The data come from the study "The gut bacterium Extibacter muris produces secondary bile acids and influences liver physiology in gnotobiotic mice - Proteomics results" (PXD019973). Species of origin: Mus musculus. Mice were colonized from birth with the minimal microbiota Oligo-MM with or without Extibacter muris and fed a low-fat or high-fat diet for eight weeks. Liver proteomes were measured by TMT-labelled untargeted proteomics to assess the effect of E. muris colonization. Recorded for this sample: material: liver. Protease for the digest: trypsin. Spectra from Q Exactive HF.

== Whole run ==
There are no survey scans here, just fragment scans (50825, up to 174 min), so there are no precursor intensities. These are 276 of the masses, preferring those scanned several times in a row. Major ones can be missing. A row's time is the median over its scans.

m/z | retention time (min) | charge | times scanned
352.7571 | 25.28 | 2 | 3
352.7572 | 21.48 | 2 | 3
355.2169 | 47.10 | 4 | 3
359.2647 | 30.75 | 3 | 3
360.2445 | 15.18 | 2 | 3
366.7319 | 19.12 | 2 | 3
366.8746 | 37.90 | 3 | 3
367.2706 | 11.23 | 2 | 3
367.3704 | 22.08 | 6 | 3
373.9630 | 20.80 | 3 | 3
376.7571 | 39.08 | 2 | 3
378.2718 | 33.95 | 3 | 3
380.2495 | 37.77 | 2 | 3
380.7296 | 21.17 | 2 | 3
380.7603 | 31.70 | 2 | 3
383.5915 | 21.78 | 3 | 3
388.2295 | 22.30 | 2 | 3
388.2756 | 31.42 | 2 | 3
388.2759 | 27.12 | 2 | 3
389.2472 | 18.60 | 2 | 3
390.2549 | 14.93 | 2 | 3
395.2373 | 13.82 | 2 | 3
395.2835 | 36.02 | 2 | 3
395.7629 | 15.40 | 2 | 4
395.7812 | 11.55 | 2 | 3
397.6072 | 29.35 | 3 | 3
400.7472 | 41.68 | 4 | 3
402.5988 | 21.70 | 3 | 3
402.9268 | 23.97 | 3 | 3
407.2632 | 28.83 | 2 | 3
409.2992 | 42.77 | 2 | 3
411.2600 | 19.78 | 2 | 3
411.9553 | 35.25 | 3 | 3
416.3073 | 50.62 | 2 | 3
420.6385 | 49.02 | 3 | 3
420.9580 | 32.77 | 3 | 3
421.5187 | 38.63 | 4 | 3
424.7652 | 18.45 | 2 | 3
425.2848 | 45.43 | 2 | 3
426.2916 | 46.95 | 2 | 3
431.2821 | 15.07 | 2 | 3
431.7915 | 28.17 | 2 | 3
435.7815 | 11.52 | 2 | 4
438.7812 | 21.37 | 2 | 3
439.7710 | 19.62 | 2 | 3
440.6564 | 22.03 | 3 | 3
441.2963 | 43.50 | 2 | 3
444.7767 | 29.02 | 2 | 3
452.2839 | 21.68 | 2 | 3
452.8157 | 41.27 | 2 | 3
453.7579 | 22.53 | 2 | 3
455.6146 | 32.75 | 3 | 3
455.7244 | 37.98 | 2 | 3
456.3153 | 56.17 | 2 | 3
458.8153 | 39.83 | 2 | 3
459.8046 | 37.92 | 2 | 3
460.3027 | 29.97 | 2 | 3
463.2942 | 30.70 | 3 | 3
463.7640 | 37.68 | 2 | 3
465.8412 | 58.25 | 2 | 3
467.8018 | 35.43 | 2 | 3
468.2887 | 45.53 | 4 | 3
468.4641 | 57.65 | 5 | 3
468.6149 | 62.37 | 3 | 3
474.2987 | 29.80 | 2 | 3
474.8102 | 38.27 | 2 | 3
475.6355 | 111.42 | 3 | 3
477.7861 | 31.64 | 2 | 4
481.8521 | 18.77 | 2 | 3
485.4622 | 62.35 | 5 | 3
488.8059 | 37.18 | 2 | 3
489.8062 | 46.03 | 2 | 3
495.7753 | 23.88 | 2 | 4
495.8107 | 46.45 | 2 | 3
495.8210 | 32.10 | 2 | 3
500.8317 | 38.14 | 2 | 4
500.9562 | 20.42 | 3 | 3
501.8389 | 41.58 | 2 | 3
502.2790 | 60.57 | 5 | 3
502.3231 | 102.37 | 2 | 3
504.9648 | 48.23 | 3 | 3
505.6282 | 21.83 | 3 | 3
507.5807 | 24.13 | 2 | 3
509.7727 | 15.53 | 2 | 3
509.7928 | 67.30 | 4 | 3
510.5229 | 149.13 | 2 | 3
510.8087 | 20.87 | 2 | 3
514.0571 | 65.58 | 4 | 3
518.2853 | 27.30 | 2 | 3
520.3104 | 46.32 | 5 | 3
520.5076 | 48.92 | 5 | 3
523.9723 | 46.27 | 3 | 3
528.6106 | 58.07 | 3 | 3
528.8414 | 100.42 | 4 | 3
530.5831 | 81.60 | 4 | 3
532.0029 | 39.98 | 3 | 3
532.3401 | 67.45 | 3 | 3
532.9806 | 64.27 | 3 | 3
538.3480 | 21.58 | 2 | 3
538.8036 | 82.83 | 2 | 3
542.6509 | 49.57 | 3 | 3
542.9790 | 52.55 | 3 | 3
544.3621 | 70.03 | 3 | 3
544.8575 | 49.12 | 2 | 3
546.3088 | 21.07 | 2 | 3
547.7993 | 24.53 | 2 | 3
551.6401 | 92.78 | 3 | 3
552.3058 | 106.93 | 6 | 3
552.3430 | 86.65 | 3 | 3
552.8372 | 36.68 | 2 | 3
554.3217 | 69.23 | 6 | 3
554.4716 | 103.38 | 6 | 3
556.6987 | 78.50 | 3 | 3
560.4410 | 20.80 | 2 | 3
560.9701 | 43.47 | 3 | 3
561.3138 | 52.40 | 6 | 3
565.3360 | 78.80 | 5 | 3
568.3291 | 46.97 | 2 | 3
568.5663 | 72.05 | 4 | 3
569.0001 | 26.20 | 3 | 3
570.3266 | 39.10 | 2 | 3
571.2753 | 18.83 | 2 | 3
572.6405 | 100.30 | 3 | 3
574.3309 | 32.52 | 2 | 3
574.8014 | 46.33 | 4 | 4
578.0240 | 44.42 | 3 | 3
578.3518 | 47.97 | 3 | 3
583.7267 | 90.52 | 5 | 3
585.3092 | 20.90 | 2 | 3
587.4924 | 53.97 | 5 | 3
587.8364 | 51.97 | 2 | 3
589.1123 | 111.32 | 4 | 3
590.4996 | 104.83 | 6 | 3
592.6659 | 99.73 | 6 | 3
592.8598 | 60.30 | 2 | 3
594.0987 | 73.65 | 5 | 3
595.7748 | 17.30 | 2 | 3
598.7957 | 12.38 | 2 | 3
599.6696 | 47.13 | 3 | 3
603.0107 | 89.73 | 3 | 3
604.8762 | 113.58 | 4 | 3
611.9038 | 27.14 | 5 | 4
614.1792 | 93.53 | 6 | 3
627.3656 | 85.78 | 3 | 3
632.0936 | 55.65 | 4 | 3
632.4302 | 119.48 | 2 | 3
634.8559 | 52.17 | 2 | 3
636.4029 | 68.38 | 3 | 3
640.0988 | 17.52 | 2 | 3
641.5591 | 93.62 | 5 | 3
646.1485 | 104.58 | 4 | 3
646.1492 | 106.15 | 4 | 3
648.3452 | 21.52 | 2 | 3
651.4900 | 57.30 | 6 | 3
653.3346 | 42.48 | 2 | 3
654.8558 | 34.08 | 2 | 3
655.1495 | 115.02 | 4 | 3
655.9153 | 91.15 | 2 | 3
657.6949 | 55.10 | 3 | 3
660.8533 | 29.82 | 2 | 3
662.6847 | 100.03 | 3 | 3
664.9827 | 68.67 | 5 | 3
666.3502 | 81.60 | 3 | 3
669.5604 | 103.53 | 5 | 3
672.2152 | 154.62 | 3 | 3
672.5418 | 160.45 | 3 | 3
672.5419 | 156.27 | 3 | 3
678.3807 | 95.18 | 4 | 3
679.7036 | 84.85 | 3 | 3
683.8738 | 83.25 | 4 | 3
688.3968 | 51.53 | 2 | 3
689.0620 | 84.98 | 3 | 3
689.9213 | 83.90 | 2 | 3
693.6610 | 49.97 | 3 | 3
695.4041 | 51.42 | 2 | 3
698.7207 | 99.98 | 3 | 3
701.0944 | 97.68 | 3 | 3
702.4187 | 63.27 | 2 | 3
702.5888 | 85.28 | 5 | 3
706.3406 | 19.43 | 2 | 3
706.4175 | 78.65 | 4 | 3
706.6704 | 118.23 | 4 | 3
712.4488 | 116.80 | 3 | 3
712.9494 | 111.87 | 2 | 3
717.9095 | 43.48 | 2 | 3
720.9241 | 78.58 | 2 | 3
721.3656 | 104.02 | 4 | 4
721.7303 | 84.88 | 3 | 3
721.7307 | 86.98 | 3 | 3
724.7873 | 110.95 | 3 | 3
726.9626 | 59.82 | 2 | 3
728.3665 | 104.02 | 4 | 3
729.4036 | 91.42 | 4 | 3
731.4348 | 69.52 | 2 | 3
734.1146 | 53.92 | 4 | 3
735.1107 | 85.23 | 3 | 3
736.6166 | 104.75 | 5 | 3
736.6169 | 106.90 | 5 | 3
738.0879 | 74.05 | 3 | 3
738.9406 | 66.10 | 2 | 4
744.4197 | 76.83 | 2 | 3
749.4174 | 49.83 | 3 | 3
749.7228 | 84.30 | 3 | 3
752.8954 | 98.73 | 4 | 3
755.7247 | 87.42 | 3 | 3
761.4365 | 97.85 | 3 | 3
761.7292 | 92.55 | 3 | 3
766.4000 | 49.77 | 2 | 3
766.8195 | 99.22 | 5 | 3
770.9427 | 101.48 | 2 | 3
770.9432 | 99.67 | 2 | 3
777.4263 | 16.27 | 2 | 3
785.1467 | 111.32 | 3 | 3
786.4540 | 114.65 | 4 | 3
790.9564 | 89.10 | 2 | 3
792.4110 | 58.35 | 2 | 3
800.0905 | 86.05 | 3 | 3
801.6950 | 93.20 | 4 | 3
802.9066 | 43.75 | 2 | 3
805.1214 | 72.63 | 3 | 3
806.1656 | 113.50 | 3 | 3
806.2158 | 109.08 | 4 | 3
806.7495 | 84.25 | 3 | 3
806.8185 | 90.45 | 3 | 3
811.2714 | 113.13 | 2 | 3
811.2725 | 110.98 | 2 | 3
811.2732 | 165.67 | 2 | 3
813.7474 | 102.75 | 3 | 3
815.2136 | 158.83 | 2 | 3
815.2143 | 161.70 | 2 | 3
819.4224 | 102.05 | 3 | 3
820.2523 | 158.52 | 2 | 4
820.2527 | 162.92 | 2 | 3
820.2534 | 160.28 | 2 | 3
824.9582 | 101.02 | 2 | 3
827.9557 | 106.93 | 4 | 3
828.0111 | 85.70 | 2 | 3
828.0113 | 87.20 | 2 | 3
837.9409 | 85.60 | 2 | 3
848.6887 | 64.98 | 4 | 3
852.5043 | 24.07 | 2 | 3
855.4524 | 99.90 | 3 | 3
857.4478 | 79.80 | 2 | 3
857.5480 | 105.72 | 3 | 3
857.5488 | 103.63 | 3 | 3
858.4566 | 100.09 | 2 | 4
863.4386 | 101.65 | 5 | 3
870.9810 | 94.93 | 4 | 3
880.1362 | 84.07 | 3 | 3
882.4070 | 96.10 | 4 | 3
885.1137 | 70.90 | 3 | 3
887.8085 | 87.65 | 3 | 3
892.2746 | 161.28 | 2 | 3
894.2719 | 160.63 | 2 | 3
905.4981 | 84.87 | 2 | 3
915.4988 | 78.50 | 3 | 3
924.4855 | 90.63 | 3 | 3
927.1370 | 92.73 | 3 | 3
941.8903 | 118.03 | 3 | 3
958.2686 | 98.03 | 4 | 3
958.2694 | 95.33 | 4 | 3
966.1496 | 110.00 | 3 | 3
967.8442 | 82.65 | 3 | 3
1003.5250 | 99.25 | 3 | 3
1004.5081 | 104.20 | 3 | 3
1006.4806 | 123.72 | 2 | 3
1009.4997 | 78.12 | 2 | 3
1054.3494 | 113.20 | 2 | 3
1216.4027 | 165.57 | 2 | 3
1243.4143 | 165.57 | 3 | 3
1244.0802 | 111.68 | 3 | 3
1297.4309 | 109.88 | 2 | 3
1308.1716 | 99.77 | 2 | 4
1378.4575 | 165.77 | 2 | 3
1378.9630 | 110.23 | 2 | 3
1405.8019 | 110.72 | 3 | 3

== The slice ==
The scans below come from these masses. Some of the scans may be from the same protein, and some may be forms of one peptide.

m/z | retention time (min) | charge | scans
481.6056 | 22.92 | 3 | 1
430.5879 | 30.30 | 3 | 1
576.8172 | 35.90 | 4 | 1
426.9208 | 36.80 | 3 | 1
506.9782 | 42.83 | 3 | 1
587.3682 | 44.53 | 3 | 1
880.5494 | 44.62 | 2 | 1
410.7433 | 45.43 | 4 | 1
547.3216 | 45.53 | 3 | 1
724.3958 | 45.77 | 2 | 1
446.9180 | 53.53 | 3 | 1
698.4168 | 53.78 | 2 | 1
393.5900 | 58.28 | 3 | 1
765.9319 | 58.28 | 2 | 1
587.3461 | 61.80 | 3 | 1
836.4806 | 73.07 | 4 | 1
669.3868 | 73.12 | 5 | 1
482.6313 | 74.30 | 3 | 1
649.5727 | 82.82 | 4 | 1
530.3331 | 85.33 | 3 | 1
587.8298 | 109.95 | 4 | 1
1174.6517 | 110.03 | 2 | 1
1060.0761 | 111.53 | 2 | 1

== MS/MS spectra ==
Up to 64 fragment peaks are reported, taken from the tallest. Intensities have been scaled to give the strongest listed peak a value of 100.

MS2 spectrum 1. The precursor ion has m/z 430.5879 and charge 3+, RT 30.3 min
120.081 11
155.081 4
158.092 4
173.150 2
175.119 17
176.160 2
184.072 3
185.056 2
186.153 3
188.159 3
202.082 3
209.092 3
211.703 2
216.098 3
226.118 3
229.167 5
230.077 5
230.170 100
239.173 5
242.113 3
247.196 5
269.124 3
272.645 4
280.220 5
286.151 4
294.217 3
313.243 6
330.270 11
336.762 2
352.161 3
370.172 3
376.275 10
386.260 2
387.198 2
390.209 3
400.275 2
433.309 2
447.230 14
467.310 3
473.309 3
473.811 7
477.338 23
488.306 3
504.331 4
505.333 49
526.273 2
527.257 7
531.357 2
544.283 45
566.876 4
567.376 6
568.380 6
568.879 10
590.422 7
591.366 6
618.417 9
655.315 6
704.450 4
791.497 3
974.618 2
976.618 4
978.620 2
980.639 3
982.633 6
Best match: K[TMT6plex]FLQPGSQR
Estimated confidence: 90%
From: Glutathione S-transferase A3 (Gsta3, P30115) (or a close relative)
Explained peaks: immonium F at 120.081; internal PG at 155.081; y1-NH3 at 158.092; y1 at 175.119; internal SQ at 216.098; internal QP at 226.118; cleaved tag at 230.170; internal PGS at 242.113; y5++ at 272.645; y2-NH3 at 286.151; a1 at 330.270; internal QPGS at 370.172; y3 at 390.209; y4 at 447.230; a2 at 477.338; b2-NH3 at 488.306; b2 at 505.333; y5-H2O at 526.273; y5-NH3 at 527.257; y5 at 544.283; a3 at 590.422; b3 at 618.417; y6-NH3 at 655.315

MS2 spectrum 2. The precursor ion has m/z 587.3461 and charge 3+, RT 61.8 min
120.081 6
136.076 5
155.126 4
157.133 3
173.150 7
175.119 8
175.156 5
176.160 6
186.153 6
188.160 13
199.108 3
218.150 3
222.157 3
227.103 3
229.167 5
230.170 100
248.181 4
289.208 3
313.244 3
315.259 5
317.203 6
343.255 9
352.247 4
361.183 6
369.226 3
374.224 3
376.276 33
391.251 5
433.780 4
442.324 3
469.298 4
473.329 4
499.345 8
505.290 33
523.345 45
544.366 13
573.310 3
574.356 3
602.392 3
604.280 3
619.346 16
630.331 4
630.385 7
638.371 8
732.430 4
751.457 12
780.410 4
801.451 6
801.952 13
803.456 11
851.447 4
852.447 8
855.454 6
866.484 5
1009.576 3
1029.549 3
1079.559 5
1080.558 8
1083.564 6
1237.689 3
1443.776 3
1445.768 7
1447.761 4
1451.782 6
Best match: [TMT6plex]-SGK[TMT6plex]YDLDFK[TMT6plex]
Estimated confidence: 99%
From: Alpha-enolase (Eno1, P17182)
Explained peaks: immonium F at 120.081; immonium Y at 136.076; cleaved tag at 230.170; a1 at 289.208; b1 at 317.203; b2 at 374.224; y1 at 376.276; b5++ at 505.290; y2 at 523.345; b7++ at 619.346; y3 at 638.371; y4 at 751.457; y5 at 866.484; b5 at 1009.576; y6 at 1029.549; b7 at 1237.689
Likely interfering peptide: [TMT6plex]-LVGMPAK[TMT6plex] [z=2] - b2 at 442.324; b3 at 499.345; y3 at 544.366; b4 at 630.385; y5 at 732.430

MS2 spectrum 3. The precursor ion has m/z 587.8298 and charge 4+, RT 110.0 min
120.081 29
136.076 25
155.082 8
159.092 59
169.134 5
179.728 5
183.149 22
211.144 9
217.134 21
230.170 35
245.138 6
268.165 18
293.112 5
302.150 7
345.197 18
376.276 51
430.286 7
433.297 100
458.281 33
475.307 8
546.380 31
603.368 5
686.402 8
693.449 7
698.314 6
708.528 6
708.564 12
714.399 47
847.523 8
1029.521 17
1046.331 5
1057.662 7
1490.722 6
Best match: [TMT6plex]-DIQQWEYVPLGPFLGK[TMT6plex]
Estimated confidence: 99%
From: Fumarylacetoacetase (Fah, P35505)
Explained peaks: immonium F at 120.081; immonium Y at 136.076; internal GP at 155.082; immonium W at 159.092; internal PL-CO at 183.149; internal PL at 211.144; cleaved tag at 230.170; internal PLG at 268.165; internal EY at 293.112; internal GPF at 302.150; b1 at 345.197; y1 at 376.276; a2 at 430.286; y2 at 433.297; b2 at 458.281; y3 at 546.380; a4 at 686.402; y4 at 693.449; b4 at 714.399; y6 at 847.523; b6 at 1029.521; y8 at 1057.662

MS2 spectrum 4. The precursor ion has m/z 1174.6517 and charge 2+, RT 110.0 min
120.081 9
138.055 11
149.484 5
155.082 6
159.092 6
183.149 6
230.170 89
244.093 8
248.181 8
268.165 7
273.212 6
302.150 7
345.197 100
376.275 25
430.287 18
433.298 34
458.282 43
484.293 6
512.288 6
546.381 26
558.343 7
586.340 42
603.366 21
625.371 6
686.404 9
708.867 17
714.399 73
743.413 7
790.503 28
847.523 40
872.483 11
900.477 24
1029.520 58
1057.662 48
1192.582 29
Same neutral mass as scan 3, at another charge and at about the same time. Shared peaks include that scan's b2, b4, b6, y1, y2, y3, y6 and y8.
Best match: [TMT6plex]-DIQQWEYVPLGPFLGK[TMT6plex]
Estimated confidence: 99%
From: Fumarylacetoacetase (Fah, P35505)
Explained peaks: immonium F at 120.081; internal GP at 155.082; immonium W at 159.092; cleaved tag at 230.170; internal PLG at 268.165; internal GPF at 302.150; b1 at 345.197; y1 at 376.275; a2 at 430.287; y2 at 433.298; b2 at 458.282; internal PLGPF at 512.288; y3 at 546.381; a3 at 558.343; b3 at 586.340; internal PLGPFL at 625.371; a4 at 686.404; b4 at 714.399; y5 at 790.503; y6 at 847.523; a5 at 872.483; b5 at 900.477; b6 at 1029.520; y8 at 1057.662; b7 at 1192.582

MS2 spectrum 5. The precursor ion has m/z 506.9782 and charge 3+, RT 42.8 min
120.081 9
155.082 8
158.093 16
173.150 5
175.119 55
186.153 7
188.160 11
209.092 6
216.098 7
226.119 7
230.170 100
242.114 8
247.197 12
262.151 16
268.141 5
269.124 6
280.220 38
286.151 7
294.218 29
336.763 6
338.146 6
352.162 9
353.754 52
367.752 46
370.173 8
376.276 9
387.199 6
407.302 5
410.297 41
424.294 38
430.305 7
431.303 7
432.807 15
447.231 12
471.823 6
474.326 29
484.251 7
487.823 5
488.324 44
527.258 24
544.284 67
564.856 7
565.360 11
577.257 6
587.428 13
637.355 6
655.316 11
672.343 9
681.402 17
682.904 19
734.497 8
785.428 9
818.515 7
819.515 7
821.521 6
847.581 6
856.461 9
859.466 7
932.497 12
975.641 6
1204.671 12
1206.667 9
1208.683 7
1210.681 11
Relative to scan 1, this peptide measures about 229.17 Da heavier. Recurring here: that scan's y1, y4 and y5. Moved by the same mass: scan 1's b2 to 734.497, b3 to 847.581.
Best match: [TMT6plex]-K[TMT6plex]FLQPGSQR
Estimated confidence: 99%
From: Glutathione S-transferase A3 (Gsta3, P30115) (or a close relative)
Explained peaks: immonium F at 120.081; internal PG at 155.082; y1-NH3 at 158.093; y1 at 175.119; internal SQ at 216.098; internal QP at 226.119; cleaved tag at 230.170; internal PGS at 242.114; y2-NH3 at 286.151; b1++ at 294.218; b2++ at 367.752; internal QPGS at 370.173; b3++ at 424.294; y4 at 447.231; b4++ at 488.324; y5-NH3 at 527.258; y5 at 544.284; b6++ at 565.360; b1 at 587.428; y6-NH3 at 655.316; y6 at 672.343; b2 at 734.497; y7 at 785.428; b3 at 847.581; y8 at 932.497; b4 at 975.641

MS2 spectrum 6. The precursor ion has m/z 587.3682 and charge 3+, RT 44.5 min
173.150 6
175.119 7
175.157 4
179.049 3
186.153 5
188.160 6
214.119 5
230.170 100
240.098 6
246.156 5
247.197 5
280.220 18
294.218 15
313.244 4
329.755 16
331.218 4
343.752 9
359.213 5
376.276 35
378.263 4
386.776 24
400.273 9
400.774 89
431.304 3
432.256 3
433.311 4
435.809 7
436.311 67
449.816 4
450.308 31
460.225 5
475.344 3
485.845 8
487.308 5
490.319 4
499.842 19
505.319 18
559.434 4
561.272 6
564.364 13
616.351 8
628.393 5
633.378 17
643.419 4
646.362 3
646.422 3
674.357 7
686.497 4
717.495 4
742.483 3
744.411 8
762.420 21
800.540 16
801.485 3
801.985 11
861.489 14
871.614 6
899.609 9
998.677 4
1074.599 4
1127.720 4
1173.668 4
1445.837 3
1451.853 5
Best match: [TMT6plex]-K[TMT6plex]VNVVEQEK[TMT6plex]
Estimated confidence: 99%
From: Alpha-enolase (Eno1, P17182)
Explained peaks: internal VN at 214.119; cleaved tag at 230.170; b1++ at 294.218; b2++ at 343.752; y1 at 376.276; b3++ at 400.774; b4++ at 450.308; y2-H2O at 487.308; b5++ at 499.842; y2 at 505.319; a1 at 559.434; b6++ at 564.364; y3-NH3 at 616.351; b7++ at 628.393; y3 at 633.378; b2 at 686.497; y4-H2O at 744.411; y4 at 762.420; b3 at 800.540; y5 at 861.489; a4 at 871.614; b4 at 899.609; b5 at 998.677; y7 at 1074.599; b6 at 1127.720; y8 at 1173.668

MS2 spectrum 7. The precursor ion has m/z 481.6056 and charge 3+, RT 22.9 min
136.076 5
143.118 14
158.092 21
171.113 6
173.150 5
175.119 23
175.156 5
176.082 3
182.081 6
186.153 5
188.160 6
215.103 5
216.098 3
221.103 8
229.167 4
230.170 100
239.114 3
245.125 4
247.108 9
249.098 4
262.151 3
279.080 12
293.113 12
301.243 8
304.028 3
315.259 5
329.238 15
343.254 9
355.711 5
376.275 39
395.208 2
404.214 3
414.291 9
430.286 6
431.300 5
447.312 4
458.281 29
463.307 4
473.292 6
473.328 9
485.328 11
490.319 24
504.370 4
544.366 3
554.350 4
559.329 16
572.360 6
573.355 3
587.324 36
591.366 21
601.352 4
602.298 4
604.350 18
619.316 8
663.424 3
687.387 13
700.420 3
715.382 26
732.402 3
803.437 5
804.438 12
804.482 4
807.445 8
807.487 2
Best match: [TMT6plex]-VEEQHTNK[TMT6plex]
Estimated confidence: 99%
From: Acyl-coenzyme A thioesterase 13 (Acot13, Q9CQR4)
Explained peaks: cleaved tag at 230.170; a1 at 301.243; b1 at 329.238; y4-H2O++ at 355.711; y1 at 376.275; a2 at 430.286; b2 at 458.281; y2-NH3 at 473.292; y2 at 490.319; a3 at 559.329; y3-H2O at 573.355; b3 at 587.324; y3 at 591.366; a4 at 687.387; b4 at 715.382

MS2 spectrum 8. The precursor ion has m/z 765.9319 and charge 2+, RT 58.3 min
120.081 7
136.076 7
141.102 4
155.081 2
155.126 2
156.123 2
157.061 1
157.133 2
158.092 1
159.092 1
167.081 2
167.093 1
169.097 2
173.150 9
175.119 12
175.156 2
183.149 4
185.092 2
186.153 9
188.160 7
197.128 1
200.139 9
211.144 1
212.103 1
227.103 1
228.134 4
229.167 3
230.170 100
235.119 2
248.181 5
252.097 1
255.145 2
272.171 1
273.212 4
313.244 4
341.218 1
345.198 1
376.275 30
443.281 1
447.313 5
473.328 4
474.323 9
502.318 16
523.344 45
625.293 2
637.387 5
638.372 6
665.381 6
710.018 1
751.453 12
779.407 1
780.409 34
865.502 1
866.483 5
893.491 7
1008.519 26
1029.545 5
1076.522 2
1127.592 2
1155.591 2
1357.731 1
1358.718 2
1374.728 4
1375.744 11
Relative to scan 2, the neutral mass is about 229.17 Da lighter. Recurring here: scan 2's y1, y2, y3, y4, y5 and y6. Shifted by that mass: scan 2's b5 to 780.409, b7 to 1008.519.
Best match: SGK[TMT6plex]YDLDFK[TMT6plex]
Estimated confidence: 99%
From: Alpha-enolase (Eno1, P17182)
Explained peaks: immonium F at 120.081; immonium Y at 136.076; cleaved tag at 230.170; y1 at 376.275; a3 at 474.323; b3 at 502.318; y2 at 523.344; a4 at 637.387; y3 at 638.372; b4 at 665.381; y4 at 751.453; b5 at 780.409; a6 at 865.502; y5 at 866.483; b6 at 893.491; b7 at 1008.519; y6 at 1029.545; a8 at 1127.592; b8 at 1155.591

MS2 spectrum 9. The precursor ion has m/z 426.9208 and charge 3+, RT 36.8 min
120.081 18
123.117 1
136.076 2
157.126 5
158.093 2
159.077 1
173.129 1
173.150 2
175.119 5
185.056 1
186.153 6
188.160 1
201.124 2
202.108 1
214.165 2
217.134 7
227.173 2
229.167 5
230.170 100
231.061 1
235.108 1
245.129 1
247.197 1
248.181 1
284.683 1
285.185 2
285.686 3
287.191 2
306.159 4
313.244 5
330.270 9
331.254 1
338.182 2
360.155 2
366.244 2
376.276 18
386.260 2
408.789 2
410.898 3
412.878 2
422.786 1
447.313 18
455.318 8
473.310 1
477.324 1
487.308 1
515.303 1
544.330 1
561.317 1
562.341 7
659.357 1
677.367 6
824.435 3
Best match: K[TMT6plex]PFDDAK[TMT6plex]
Estimated confidence: 90%
From: Glutathione S-transferase A3 (Gsta3, P30115)
Explained peaks: immonium F at 120.081; cleaved tag at 230.170; a1 at 330.270; internal PFD at 360.155; y1 at 376.276; y2 at 447.313; b2 at 455.318; y3-H2O at 544.330; y3 at 562.341; y4-H2O at 659.357; y4 at 677.367; y5 at 824.435

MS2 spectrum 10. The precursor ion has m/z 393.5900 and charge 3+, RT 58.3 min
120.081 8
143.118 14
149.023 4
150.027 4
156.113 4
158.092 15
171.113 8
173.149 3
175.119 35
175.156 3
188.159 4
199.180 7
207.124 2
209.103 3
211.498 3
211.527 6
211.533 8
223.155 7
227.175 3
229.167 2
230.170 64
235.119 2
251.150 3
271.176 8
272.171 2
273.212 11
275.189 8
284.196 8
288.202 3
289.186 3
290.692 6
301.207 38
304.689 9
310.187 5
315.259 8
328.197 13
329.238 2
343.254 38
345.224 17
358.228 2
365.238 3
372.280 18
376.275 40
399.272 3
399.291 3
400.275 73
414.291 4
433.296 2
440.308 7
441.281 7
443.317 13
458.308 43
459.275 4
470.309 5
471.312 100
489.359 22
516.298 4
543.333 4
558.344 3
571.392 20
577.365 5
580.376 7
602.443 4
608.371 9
Best match: [TMT6plex]-AVAHILGIR
Estimated confidence: 99%
From: Fatty acid synthase (Fasn, P19096)
Explained peaks: internal VA-CO at 143.118; y1-NH3 at 158.092; internal VA at 171.113; y1 at 175.119; internal IL-CO at 199.180; internal AH at 209.103; internal HI-CO at 223.155; internal IL at 227.175; cleaved tag at 230.170; internal HI at 251.150; y2-NH3 at 271.176; a1 at 273.212; internal ILG at 284.196; y2 at 288.202; b1 at 301.207; b4++ at 304.689; y3-NH3 at 328.197; y3 at 345.224; a2 at 372.280; b2 at 400.275; y4-NH3 at 441.281; a3 at 443.317; y4 at 458.308; b3 at 471.312; y5 at 571.392; a4 at 580.376; b4 at 608.371

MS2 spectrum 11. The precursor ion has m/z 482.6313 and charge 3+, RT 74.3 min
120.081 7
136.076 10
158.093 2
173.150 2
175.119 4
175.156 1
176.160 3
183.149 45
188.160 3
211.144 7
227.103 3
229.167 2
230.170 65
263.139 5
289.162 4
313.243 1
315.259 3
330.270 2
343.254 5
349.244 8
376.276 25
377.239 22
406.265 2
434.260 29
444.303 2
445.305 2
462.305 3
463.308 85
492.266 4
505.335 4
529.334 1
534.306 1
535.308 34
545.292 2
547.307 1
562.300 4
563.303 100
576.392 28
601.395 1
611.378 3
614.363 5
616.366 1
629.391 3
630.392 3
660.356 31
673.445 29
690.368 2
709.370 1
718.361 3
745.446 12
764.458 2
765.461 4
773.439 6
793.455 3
Best match: [TMT6plex]-FGEPIPISK[TMT6plex]
Estimated confidence: 99%
From: Fumarylacetoacetase (Fah, P35505)
Explained peaks: immonium F at 120.081; internal PI-CO at 183.149; internal PI at 211.144; internal EP at 227.103; cleaved tag at 230.170; a1 at 349.244; y1 at 376.276; b1 at 377.239; a2 at 406.265; b2 at 434.260; y2 at 463.308; a3 at 535.308; b3-H2O at 545.292; b3 at 563.303; y3 at 576.392; b4 at 660.356; y4 at 673.445; a5 at 745.446; b5 at 773.439

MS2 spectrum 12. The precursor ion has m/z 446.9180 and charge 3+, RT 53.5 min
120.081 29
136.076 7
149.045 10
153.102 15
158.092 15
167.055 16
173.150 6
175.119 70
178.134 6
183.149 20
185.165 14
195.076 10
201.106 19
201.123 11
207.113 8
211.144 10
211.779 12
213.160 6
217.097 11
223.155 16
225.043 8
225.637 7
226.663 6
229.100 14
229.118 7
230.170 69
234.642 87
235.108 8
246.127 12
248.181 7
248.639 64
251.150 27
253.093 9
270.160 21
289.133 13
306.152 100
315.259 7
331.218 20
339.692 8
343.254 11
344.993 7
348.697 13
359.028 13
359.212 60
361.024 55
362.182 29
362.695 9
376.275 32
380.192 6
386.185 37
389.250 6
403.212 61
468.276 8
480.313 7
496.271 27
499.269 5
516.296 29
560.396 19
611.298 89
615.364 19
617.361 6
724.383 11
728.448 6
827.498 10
Best match: [TMT6plex]-EHDLVLPMR
Estimated confidence: 99%
From: Fatty acid synthase (Fasn, P19096)
Explained peaks: y1-NH3 at 158.092; y1 at 175.119; internal LP-CO at 183.149; internal LV-CO at 185.165; internal PM-CO at 201.106; internal DL-CO at 201.123; internal LP at 211.144; internal LV at 213.160; internal PM at 229.100; internal DL at 229.118; cleaved tag at 230.170; b2++ at 248.639; internal HD at 253.093; y2-NH3 at 289.133; b3++ at 306.152; a1 at 331.218; b1 at 359.212; b4++ at 362.695; y3-NH3 at 386.185; y3 at 403.212; a2 at 468.276; b2 at 496.271; y4-NH3 at 499.269; y4 at 516.296; b3 at 611.298; y5 at 615.364; b4 at 724.383; y6 at 728.448

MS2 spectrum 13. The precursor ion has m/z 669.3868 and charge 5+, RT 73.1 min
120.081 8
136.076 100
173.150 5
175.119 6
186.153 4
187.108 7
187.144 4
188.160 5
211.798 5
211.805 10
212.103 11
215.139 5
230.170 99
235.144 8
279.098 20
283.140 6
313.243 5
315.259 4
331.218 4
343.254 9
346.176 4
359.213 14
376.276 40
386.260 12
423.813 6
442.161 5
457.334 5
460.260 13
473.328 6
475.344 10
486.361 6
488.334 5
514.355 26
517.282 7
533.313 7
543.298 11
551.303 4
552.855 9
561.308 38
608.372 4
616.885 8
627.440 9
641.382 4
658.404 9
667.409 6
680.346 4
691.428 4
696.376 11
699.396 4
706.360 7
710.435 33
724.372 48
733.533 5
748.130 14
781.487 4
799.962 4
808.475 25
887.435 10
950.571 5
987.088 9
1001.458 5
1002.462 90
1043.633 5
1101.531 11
Best match: [TMT6plex]-ETTYYDVLGVK[TMT6plex]PNATQEELK[TMT6plex]K[TMT6plex]
Estimated confidence: 99%
From: DnaJ homolog subfamily A member 1 (Dnaja1, P63037)
Explained peaks: immonium Y at 136.076; internal PN at 212.103; cleaved tag at 230.170; internal YD at 279.098; internal PNA at 283.140; a1 at 331.218; b1 at 359.213; y1 at 376.276; y3++ at 423.813; internal YYD at 442.161; internal VK[TMT6plex] at 457.334; b2 at 460.260; y4++ at 488.334; internal GVK[TMT6plex] at 514.355; a3 at 533.313; b3-H2O at 543.298; y5++ at 552.855; b3 at 561.308; y6-NH3++ at 608.372; y6++ at 616.885; internal LGVK[TMT6plex] at 627.440; y11+++ at 658.404; y7++ at 667.409; y12+++ at 691.428; a4 at 696.376; b4-H2O at 706.360; y13+++ at 710.435; b4 at 724.372; y2 at 733.533; y14+++ at 748.130; y10-NH3++ at 799.962; y10++ at 808.475; b5 at 887.435; b6 at 1002.462; b7 at 1101.531

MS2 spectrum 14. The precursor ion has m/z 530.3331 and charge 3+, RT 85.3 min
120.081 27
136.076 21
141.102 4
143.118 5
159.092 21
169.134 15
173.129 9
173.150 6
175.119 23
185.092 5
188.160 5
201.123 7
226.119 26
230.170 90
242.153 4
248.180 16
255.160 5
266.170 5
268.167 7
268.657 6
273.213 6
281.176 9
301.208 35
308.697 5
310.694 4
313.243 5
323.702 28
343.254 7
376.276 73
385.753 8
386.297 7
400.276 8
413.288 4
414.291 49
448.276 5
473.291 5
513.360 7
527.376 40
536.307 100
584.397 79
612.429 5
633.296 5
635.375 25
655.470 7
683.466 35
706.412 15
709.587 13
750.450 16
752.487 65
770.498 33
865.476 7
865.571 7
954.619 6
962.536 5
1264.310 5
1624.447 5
Best match: [TMT6plex]-AILGVSLAVC[Carbamidomethyl]K[TMT6plex]
Estimated confidence: 99%
From: Alpha-enolase (Eno1, P17182) (or a close relative)
Explained peaks: internal SL-CO at 173.129; internal SL at 201.123; cleaved tag at 230.170; y2++ at 268.657; a1 at 273.213; b1 at 301.208; y1 at 376.276; a2 at 386.297; b2 at 414.291; b3 at 527.376; y2 at 536.307; b4 at 584.397; y3 at 635.375; a5 at 655.470; b5 at 683.466; y4 at 706.412; b6-H2O at 752.487; b6 at 770.498; b7-H2O at 865.571; b8 at 954.619

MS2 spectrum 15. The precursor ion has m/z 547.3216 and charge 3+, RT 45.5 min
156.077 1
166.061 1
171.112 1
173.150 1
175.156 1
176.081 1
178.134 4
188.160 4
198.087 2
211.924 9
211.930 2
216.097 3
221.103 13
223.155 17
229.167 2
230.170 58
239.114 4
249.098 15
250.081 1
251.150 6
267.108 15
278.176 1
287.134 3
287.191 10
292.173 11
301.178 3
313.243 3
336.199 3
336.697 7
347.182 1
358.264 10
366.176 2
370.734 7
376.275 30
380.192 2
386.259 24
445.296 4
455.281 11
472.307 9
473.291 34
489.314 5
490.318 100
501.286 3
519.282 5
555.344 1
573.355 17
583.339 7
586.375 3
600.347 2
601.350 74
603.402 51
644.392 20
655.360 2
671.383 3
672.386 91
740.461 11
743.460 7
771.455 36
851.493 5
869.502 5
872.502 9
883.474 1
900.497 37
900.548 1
Best match: [TMT6plex]-GVSQAVEHINK[TMT6plex]
Estimated confidence: 99%
From: Alpha-enolase (Eno1, P17182)
Explained peaks: internal AV at 171.112; internal SQ-H2O at 198.087; internal SQ at 216.097; internal HI-CO at 223.155; cleaved tag at 230.170; internal EH-CO at 239.114; internal EH-H2O at 249.098; internal HI at 251.150; internal EH at 267.108; internal SQA at 287.134; b1 at 287.191; a2 at 358.264; internal VEH at 366.176; y4++ at 370.734; y1 at 376.275; internal EHI at 380.192; b2 at 386.259; a3 at 445.296; b3-H2O at 455.281; y2-H2O at 472.307; b3 at 473.291; y2 at 490.318; b8++ at 519.282; a4 at 573.355; b4-H2O at 583.339; y3-NH3 at 586.375; b4 at 601.350; y3 at 603.402; a5 at 644.392; b5-NH3 at 655.360; b5 at 672.386; y4 at 740.461; a6 at 743.460; b6 at 771.455; y5-H2O at 851.493; y5 at 869.502; a7 at 872.502; b7-NH3 at 883.474; b7 at 900.497

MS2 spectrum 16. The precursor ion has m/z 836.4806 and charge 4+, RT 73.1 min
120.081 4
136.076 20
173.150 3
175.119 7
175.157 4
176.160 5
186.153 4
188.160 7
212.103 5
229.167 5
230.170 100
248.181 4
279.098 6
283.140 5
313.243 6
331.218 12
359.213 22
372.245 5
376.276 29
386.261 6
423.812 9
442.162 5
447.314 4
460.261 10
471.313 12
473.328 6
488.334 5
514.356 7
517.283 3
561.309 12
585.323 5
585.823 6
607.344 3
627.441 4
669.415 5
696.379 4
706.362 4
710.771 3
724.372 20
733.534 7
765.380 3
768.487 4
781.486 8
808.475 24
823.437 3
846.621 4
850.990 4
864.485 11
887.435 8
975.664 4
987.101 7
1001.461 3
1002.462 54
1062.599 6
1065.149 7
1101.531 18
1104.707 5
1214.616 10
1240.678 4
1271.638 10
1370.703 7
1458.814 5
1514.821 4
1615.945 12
The same neutral mass as scan 13, at another charge and at about the same time. The peaks in common include that scan's b5, b6, b7, y1, y2, y3++, y4++ and y10++.
Best match: [TMT6plex]-ETTYYDVLGVK[TMT6plex]PNATQEELK[TMT6plex]K[TMT6plex]
Estimated confidence: 99%
From: DnaJ homolog subfamily A member 1 (Dnaja1, P63037)
Explained peaks: immonium Y at 136.076; internal PN at 212.103; cleaved tag at 230.170; internal YD at 279.098; internal PNA at 283.140; a1 at 331.218; b1 at 359.213; y1 at 376.276; y3++ at 423.812; internal YYD at 442.162; b2 at 460.261; y4++ at 488.334; internal GVK[TMT6plex] at 514.356; b3 at 561.309; internal LGVK[TMT6plex] at 627.441; a4 at 696.379; b4-H2O at 706.362; b4 at 724.372; y2 at 733.534; y10++ at 808.475; y3 at 846.621; b11++ at 864.485; b5 at 887.435; y4 at 975.664; y11++ at 987.101; b6 at 1002.462; y13++ at 1065.149; b7 at 1101.531; y5 at 1104.707; b8 at 1214.616; b9 at 1271.638; b10 at 1370.703; y10 at 1615.945

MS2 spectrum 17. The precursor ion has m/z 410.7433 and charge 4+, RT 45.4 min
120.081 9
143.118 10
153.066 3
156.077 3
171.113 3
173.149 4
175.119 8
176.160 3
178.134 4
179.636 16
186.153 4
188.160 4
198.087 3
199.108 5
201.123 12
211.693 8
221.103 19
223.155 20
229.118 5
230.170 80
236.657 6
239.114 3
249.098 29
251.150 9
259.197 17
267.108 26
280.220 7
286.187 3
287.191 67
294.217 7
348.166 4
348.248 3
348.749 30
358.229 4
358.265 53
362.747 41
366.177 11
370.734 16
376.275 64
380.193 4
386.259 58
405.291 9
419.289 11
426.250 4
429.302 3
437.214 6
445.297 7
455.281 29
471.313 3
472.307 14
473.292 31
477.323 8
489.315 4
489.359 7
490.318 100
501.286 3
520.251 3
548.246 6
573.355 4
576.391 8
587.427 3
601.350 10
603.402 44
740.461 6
The same neutral mass as scan 15, at another charge and at about the same time. Recurring here: that scan's b2, b3, b4, y1, y2, y3, y4 and y4++.
Best match: [TMT6plex]-GVSQAVEHINK[TMT6plex]
Estimated confidence: 99%
From: Alpha-enolase (Eno1, P17182)
Explained peaks: internal AV-CO at 143.118; internal AV at 171.113; internal VE-CO at 201.123; internal HI-CO at 223.155; internal VE at 229.118; cleaved tag at 230.170; internal EH-CO at 239.114; internal EH-H2O at 249.098; internal HI at 251.150; a1 at 259.197; internal EH at 267.108; b1 at 287.191; internal VEH-H2O at 348.166; a2 at 358.265; internal VEH at 366.177; y4++ at 370.734; y1 at 376.275; internal EHI at 380.193; b2 at 386.259; y5-H2O++ at 426.250; internal AVEH at 437.214; a3 at 445.297; b3-H2O at 455.281; y2-H2O at 472.307; b3 at 473.292; y2 at 490.318; a4 at 573.355; b4 at 601.350; y3 at 603.402; y4 at 740.461

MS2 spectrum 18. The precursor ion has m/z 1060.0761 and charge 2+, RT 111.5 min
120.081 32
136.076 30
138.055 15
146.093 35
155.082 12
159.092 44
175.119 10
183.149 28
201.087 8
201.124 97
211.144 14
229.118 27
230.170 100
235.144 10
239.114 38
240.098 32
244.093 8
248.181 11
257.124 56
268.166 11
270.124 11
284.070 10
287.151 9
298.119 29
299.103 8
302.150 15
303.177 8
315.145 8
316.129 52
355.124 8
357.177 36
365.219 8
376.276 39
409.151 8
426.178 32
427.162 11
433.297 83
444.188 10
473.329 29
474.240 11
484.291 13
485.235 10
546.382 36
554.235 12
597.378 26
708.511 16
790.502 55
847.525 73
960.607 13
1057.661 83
Against scan 4, the neutral mass is about 229.15 Da lighter. Recurring here: scan 4's y1, y2, y3, y5, y6 and y8.
Best match: DIQQWEYVPLGPFLGK[TMT6plex]
Estimated confidence: 99%
From: Fumarylacetoacetase (Fah, P35505)
Explained peaks: immonium F at 120.081; immonium Y at 136.076; internal GP at 155.082; immonium W at 159.092; internal PL-CO at 183.149; a2 at 201.124; internal PL at 211.144; b2 at 229.118; cleaved tag at 230.170; internal QQ at 257.124; internal PLG at 268.166; internal QW-CO at 287.151; internal WE-H2O at 298.119; internal GPF at 302.150; internal QW at 315.145; internal WE at 316.129; b3 at 357.177; internal PLGP at 365.219; y1 at 376.276; internal QWE-H2O at 426.178; y2 at 433.297; internal QWE at 444.188; b4 at 485.235; y3 at 546.382; y5 at 790.502; y6 at 847.525; y7 at 960.607; y8 at 1057.661

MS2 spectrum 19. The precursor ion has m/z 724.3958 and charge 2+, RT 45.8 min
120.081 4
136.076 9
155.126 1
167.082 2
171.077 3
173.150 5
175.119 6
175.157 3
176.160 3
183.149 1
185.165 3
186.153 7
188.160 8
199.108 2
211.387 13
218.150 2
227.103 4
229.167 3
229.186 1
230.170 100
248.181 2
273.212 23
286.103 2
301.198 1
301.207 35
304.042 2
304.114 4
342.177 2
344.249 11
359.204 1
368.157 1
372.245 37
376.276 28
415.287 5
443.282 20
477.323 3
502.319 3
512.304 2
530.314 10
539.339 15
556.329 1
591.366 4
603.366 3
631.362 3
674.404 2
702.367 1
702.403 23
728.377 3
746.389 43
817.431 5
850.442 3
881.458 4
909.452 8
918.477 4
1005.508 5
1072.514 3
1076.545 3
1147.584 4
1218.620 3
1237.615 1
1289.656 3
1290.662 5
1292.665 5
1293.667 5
Best match: [TMT6plex]-AAASTDYYK[TMT6plex]
Estimated confidence: 99%
From: Pyruvate dehydrogenase E1 component subunit alpha, somatic form, mitochondrial (Pdha1, P35486)
Explained peaks: immonium Y at 136.076; cleaved tag at 230.170; a1 at 273.212; internal STD-H2O at 286.103; b1 at 301.207; internal STD at 304.114; a2 at 344.249; b2 at 372.245; y1 at 376.276; a3 at 415.287; b3 at 443.282; a4 at 502.319; b4-H2O at 512.304; b4 at 530.314; y2 at 539.339; a5 at 603.366; b5 at 631.362; y3 at 702.403; b6-H2O at 728.377; b6 at 746.389; y4 at 817.431; a7 at 881.458; b7 at 909.452; y5 at 918.477; y6 at 1005.508; b8 at 1072.514; y7 at 1076.545; y8 at 1147.584

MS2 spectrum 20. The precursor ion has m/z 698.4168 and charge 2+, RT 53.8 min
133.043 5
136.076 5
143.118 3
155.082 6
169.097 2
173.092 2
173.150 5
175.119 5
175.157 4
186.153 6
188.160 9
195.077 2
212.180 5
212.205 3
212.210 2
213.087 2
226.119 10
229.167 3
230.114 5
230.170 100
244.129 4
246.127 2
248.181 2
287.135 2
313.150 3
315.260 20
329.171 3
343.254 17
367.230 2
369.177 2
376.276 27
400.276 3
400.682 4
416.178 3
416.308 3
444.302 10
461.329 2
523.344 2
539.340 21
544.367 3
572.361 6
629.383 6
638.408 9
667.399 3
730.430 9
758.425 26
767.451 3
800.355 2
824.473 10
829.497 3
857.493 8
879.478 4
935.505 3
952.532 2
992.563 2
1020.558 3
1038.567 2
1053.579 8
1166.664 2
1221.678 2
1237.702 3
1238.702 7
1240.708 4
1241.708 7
Best match: [TMT6plex]-LTQGEVYK[TMT6plex]
Estimated confidence: 99%
From: Fatty acid synthase (Fasn, P19096)
Explained peaks: immonium Y at 136.076; internal TQ at 230.114; cleaved tag at 230.170; internal TQG at 287.135; a1 at 315.260; b1 at 343.254; y1 at 376.276; internal TQGE at 416.178; a2 at 416.308; b2 at 444.302; y2 at 539.340; a3 at 544.367; b3 at 572.361; b4 at 629.383; y3 at 638.408; a5 at 730.430; b5 at 758.425; y4 at 767.451; y5 at 824.473; a6 at 829.497; b6 at 857.493; y6-NH3 at 935.505; y6 at 952.532; a7 at 992.563; b7 at 1020.558; y7 at 1053.579

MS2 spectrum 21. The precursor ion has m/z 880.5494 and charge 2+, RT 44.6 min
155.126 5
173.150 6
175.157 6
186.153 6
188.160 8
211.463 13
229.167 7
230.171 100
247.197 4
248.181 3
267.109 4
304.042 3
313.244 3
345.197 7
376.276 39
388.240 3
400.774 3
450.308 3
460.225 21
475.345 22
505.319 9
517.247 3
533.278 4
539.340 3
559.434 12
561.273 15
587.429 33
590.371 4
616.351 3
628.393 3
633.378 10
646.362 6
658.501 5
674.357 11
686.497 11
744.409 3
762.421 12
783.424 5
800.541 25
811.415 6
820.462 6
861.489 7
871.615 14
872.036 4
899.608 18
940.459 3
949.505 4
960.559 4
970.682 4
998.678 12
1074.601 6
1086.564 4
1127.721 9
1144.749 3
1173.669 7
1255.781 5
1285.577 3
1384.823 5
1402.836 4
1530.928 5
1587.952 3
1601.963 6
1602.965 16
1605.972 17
Same neutral mass as scan 6, in a different charge state and at about the same time. Shared peaks include scan 6's b7++, y1, y2, y3, y4, y5, y7 and y8.
Best match: [TMT6plex]-K[TMT6plex]VNVVEQEK[TMT6plex]
Estimated confidence: 99%
From: Alpha-enolase (Eno1, P17182)
Explained peaks: cleaved tag at 230.171; y1 at 376.276; b4++ at 450.308; y2 at 505.319; a1 at 559.434; b1 at 587.429; y3-NH3 at 616.351; b7++ at 628.393; y3 at 633.378; a2 at 658.501; b2 at 686.497; y4-H2O at 744.409; y4 at 762.421; b3 at 800.541; y5 at 861.489; a4 at 871.615; parent-NH3++ at 872.036; b4 at 899.608; y6 at 960.559; a5 at 970.682; b5 at 998.678; y7 at 1074.601; b6 at 1127.721; y8 at 1173.669; b7 at 1255.781; b8 at 1384.823
Likely interfering peptide: [TMT6plex]-DDTLHETEDVK[TMT6plex] [z=2] - b2 at 460.225; y2 at 475.345; b3 at 561.273; y3 at 590.371; b4 at 674.357; b5 at 811.415; y5 at 820.462; b6 at 940.459; y6 at 949.505; y7 at 1086.564; b9 at 1285.577

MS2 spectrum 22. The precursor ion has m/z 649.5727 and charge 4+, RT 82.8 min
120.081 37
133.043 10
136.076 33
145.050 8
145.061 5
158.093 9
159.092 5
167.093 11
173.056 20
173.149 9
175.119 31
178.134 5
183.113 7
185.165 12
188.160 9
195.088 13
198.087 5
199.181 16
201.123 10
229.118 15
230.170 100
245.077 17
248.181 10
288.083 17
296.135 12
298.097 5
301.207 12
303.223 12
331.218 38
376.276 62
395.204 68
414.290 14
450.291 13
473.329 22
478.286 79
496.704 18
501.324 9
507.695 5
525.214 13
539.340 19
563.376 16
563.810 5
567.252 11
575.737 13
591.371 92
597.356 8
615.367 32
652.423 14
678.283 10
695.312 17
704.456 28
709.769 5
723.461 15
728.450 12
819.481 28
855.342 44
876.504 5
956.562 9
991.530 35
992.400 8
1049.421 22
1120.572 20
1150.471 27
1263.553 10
Best match: [TMT6plex]-TFLLDGDEVIITGHC[Carbamidomethyl]QGDGYR
Estimated confidence: 99%
From: Fumarylacetoacetase (Fah, P35505)
Explained peaks: immonium F at 120.081; immonium C(cam) at 133.043; immonium Y at 136.076; internal DG-CO at 145.061; y1-NH3 at 158.093; internal GH-CO at 167.093; internal DG at 173.056; y1 at 175.119; internal GH at 195.088; internal LD-CO at 201.123; internal LD at 229.118; cleaved tag at 230.170; internal DE at 245.077; internal DGD at 288.083; internal TGH at 296.135; internal HC[Carbamidomethyl] at 298.097; a1 at 303.223; b1 at 331.218; y3 at 395.204; a2 at 450.291; b2 at 478.286; y8++ at 496.704; y9++ at 525.214; a3 at 563.376; y5 at 567.252; y10++ at 575.737; b3 at 591.371; y6-NH3 at 678.283; y6 at 695.312; b4 at 704.456; b5 at 819.481; y7 at 855.342; b6 at 876.504; b7 at 991.530; y8 at 992.400; y9 at 1049.421; b8 at 1120.572; y10 at 1150.471; y11 at 1263.553

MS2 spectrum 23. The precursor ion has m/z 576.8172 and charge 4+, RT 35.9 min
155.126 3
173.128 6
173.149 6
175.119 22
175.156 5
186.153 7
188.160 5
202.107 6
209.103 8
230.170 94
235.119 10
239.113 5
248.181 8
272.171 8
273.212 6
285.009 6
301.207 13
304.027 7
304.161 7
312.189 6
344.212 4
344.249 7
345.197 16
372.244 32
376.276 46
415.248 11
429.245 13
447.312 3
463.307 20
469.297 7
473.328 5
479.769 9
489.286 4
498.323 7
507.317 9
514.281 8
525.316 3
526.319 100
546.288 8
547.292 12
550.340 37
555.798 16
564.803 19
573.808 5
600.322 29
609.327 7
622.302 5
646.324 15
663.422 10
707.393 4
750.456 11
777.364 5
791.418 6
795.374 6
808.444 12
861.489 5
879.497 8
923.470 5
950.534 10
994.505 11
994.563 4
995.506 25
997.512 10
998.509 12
Best match: [TMT6plex]-AAPGPPHTSTAHAESLSSK[TMT6plex]
Estimated confidence: 99%
From: Asnsd1 upstream reading frame (Asdurf, A0A494BB10)
Explained peaks: internal AH at 209.103; cleaved tag at 230.170; internal PH at 235.119; internal HT at 239.113; a1 at 273.212; b1 at 301.207; a2 at 344.249; b2 at 372.244; y1 at 376.276; b7++ at 429.245; y2 at 463.307; b3 at 469.297; b8++ at 479.769; a4 at 498.323; b9-H2O++ at 514.281; b4 at 526.319; y3 at 550.340; b10-H2O++ at 564.803; b10++ at 573.808; b11-H2O++ at 600.322; b11++ at 609.327; y4 at 663.422; y5 at 750.456; y6-H2O at 861.489; y6 at 879.497; y7 at 950.534

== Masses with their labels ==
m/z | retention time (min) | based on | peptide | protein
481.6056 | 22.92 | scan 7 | [TMT6plex]-VEEQHTNK[TMT6plex] | Acot13
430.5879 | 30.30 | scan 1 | K[TMT6plex]FLQPGSQR | Gsta3 (or a close relative)
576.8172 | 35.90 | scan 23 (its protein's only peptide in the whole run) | [TMT6plex]-AAPGPPHTSTAHAESLSSK[TMT6plex] | Asdurf (rests on one peptide)
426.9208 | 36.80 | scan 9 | K[TMT6plex]PFDDAK[TMT6plex] | Gsta3
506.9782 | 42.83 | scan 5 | [TMT6plex]-K[TMT6plex]FLQPGSQR | Gsta3 (or a close relative)
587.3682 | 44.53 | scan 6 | [TMT6plex]-K[TMT6plex]VNVVEQEK[TMT6plex] | Eno1
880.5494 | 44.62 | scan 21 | [TMT6plex]-K[TMT6plex]VNVVEQEK[TMT6plex] | Eno1
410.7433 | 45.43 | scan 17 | [TMT6plex]-GVSQAVEHINK[TMT6plex] | Eno1
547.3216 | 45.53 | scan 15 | [TMT6plex]-GVSQAVEHINK[TMT6plex] | Eno1
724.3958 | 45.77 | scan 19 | [TMT6plex]-AAASTDYYK[TMT6plex] | Pdha1
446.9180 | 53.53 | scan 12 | [TMT6plex]-EHDLVLPMR | Fasn
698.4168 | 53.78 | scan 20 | [TMT6plex]-LTQGEVYK[TMT6plex] | Fasn
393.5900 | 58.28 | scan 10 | [TMT6plex]-AVAHILGIR | Fasn
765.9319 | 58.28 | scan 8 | SGK[TMT6plex]YDLDFK[TMT6plex] | Eno1
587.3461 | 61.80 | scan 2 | [TMT6plex]-SGK[TMT6plex]YDLDFK[TMT6plex] | Eno1
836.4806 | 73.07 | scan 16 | [TMT6plex]-ETTYYDVLGVK[TMT6plex]PNATQEELK[TMT6plex]K[TMT6plex] | Dnaja1
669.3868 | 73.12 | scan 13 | [TMT6plex]-ETTYYDVLGVK[TMT6plex]PNATQEELK[TMT6plex]K[TMT6plex] | Dnaja1
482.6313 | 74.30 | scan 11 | [TMT6plex]-FGEPIPISK[TMT6plex] | Fah
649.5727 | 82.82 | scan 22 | [TMT6plex]-TFLLDGDEVIITGHC[Carbamidomethyl]QGDGYR | Fah
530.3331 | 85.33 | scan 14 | [TMT6plex]-AILGVSLAVC[Carbamidomethyl]K[TMT6plex] | Eno1 (or a close relative)
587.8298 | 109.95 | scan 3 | [TMT6plex]-DIQQWEYVPLGPFLGK[TMT6plex] | Fah
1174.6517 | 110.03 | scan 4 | [TMT6plex]-DIQQWEYVPLGPFLGK[TMT6plex] | Fah
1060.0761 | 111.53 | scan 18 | DIQQWEYVPLGPFLGK[TMT6plex] | Fah

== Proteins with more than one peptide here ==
- Scans 1, 5 and 9: 2 peptides of Glutathione S-transferase A3 (Gsta3, P30115). These scans cover residues 196-211 of its 221 residues. 1 of the peptides could also come from a close relative.
- Scans 2, 6, 8, 14, 15, 17 and 21: 4 peptides of Alpha-enolase (Eno1, P17182). These scans cover residues 61-71, 81-89, 110-120 and 254-262 of its 434 residues. 1 of the peptides could also come from a close relative.
- Scans 3, 4, 11, 18 and 22: 3 peptides of Fumarylacetoacetase (Fah, P35505). These scans cover residues 212-220, 238-253 and 382-402 of its 419 residues.
- Scans 10, 12 and 20: 3 peptides of Fatty acid synthase (Fasn, P19096). These scans cover residues 986-993, 2124-2132 and 2163-2171 of its 2504 residues.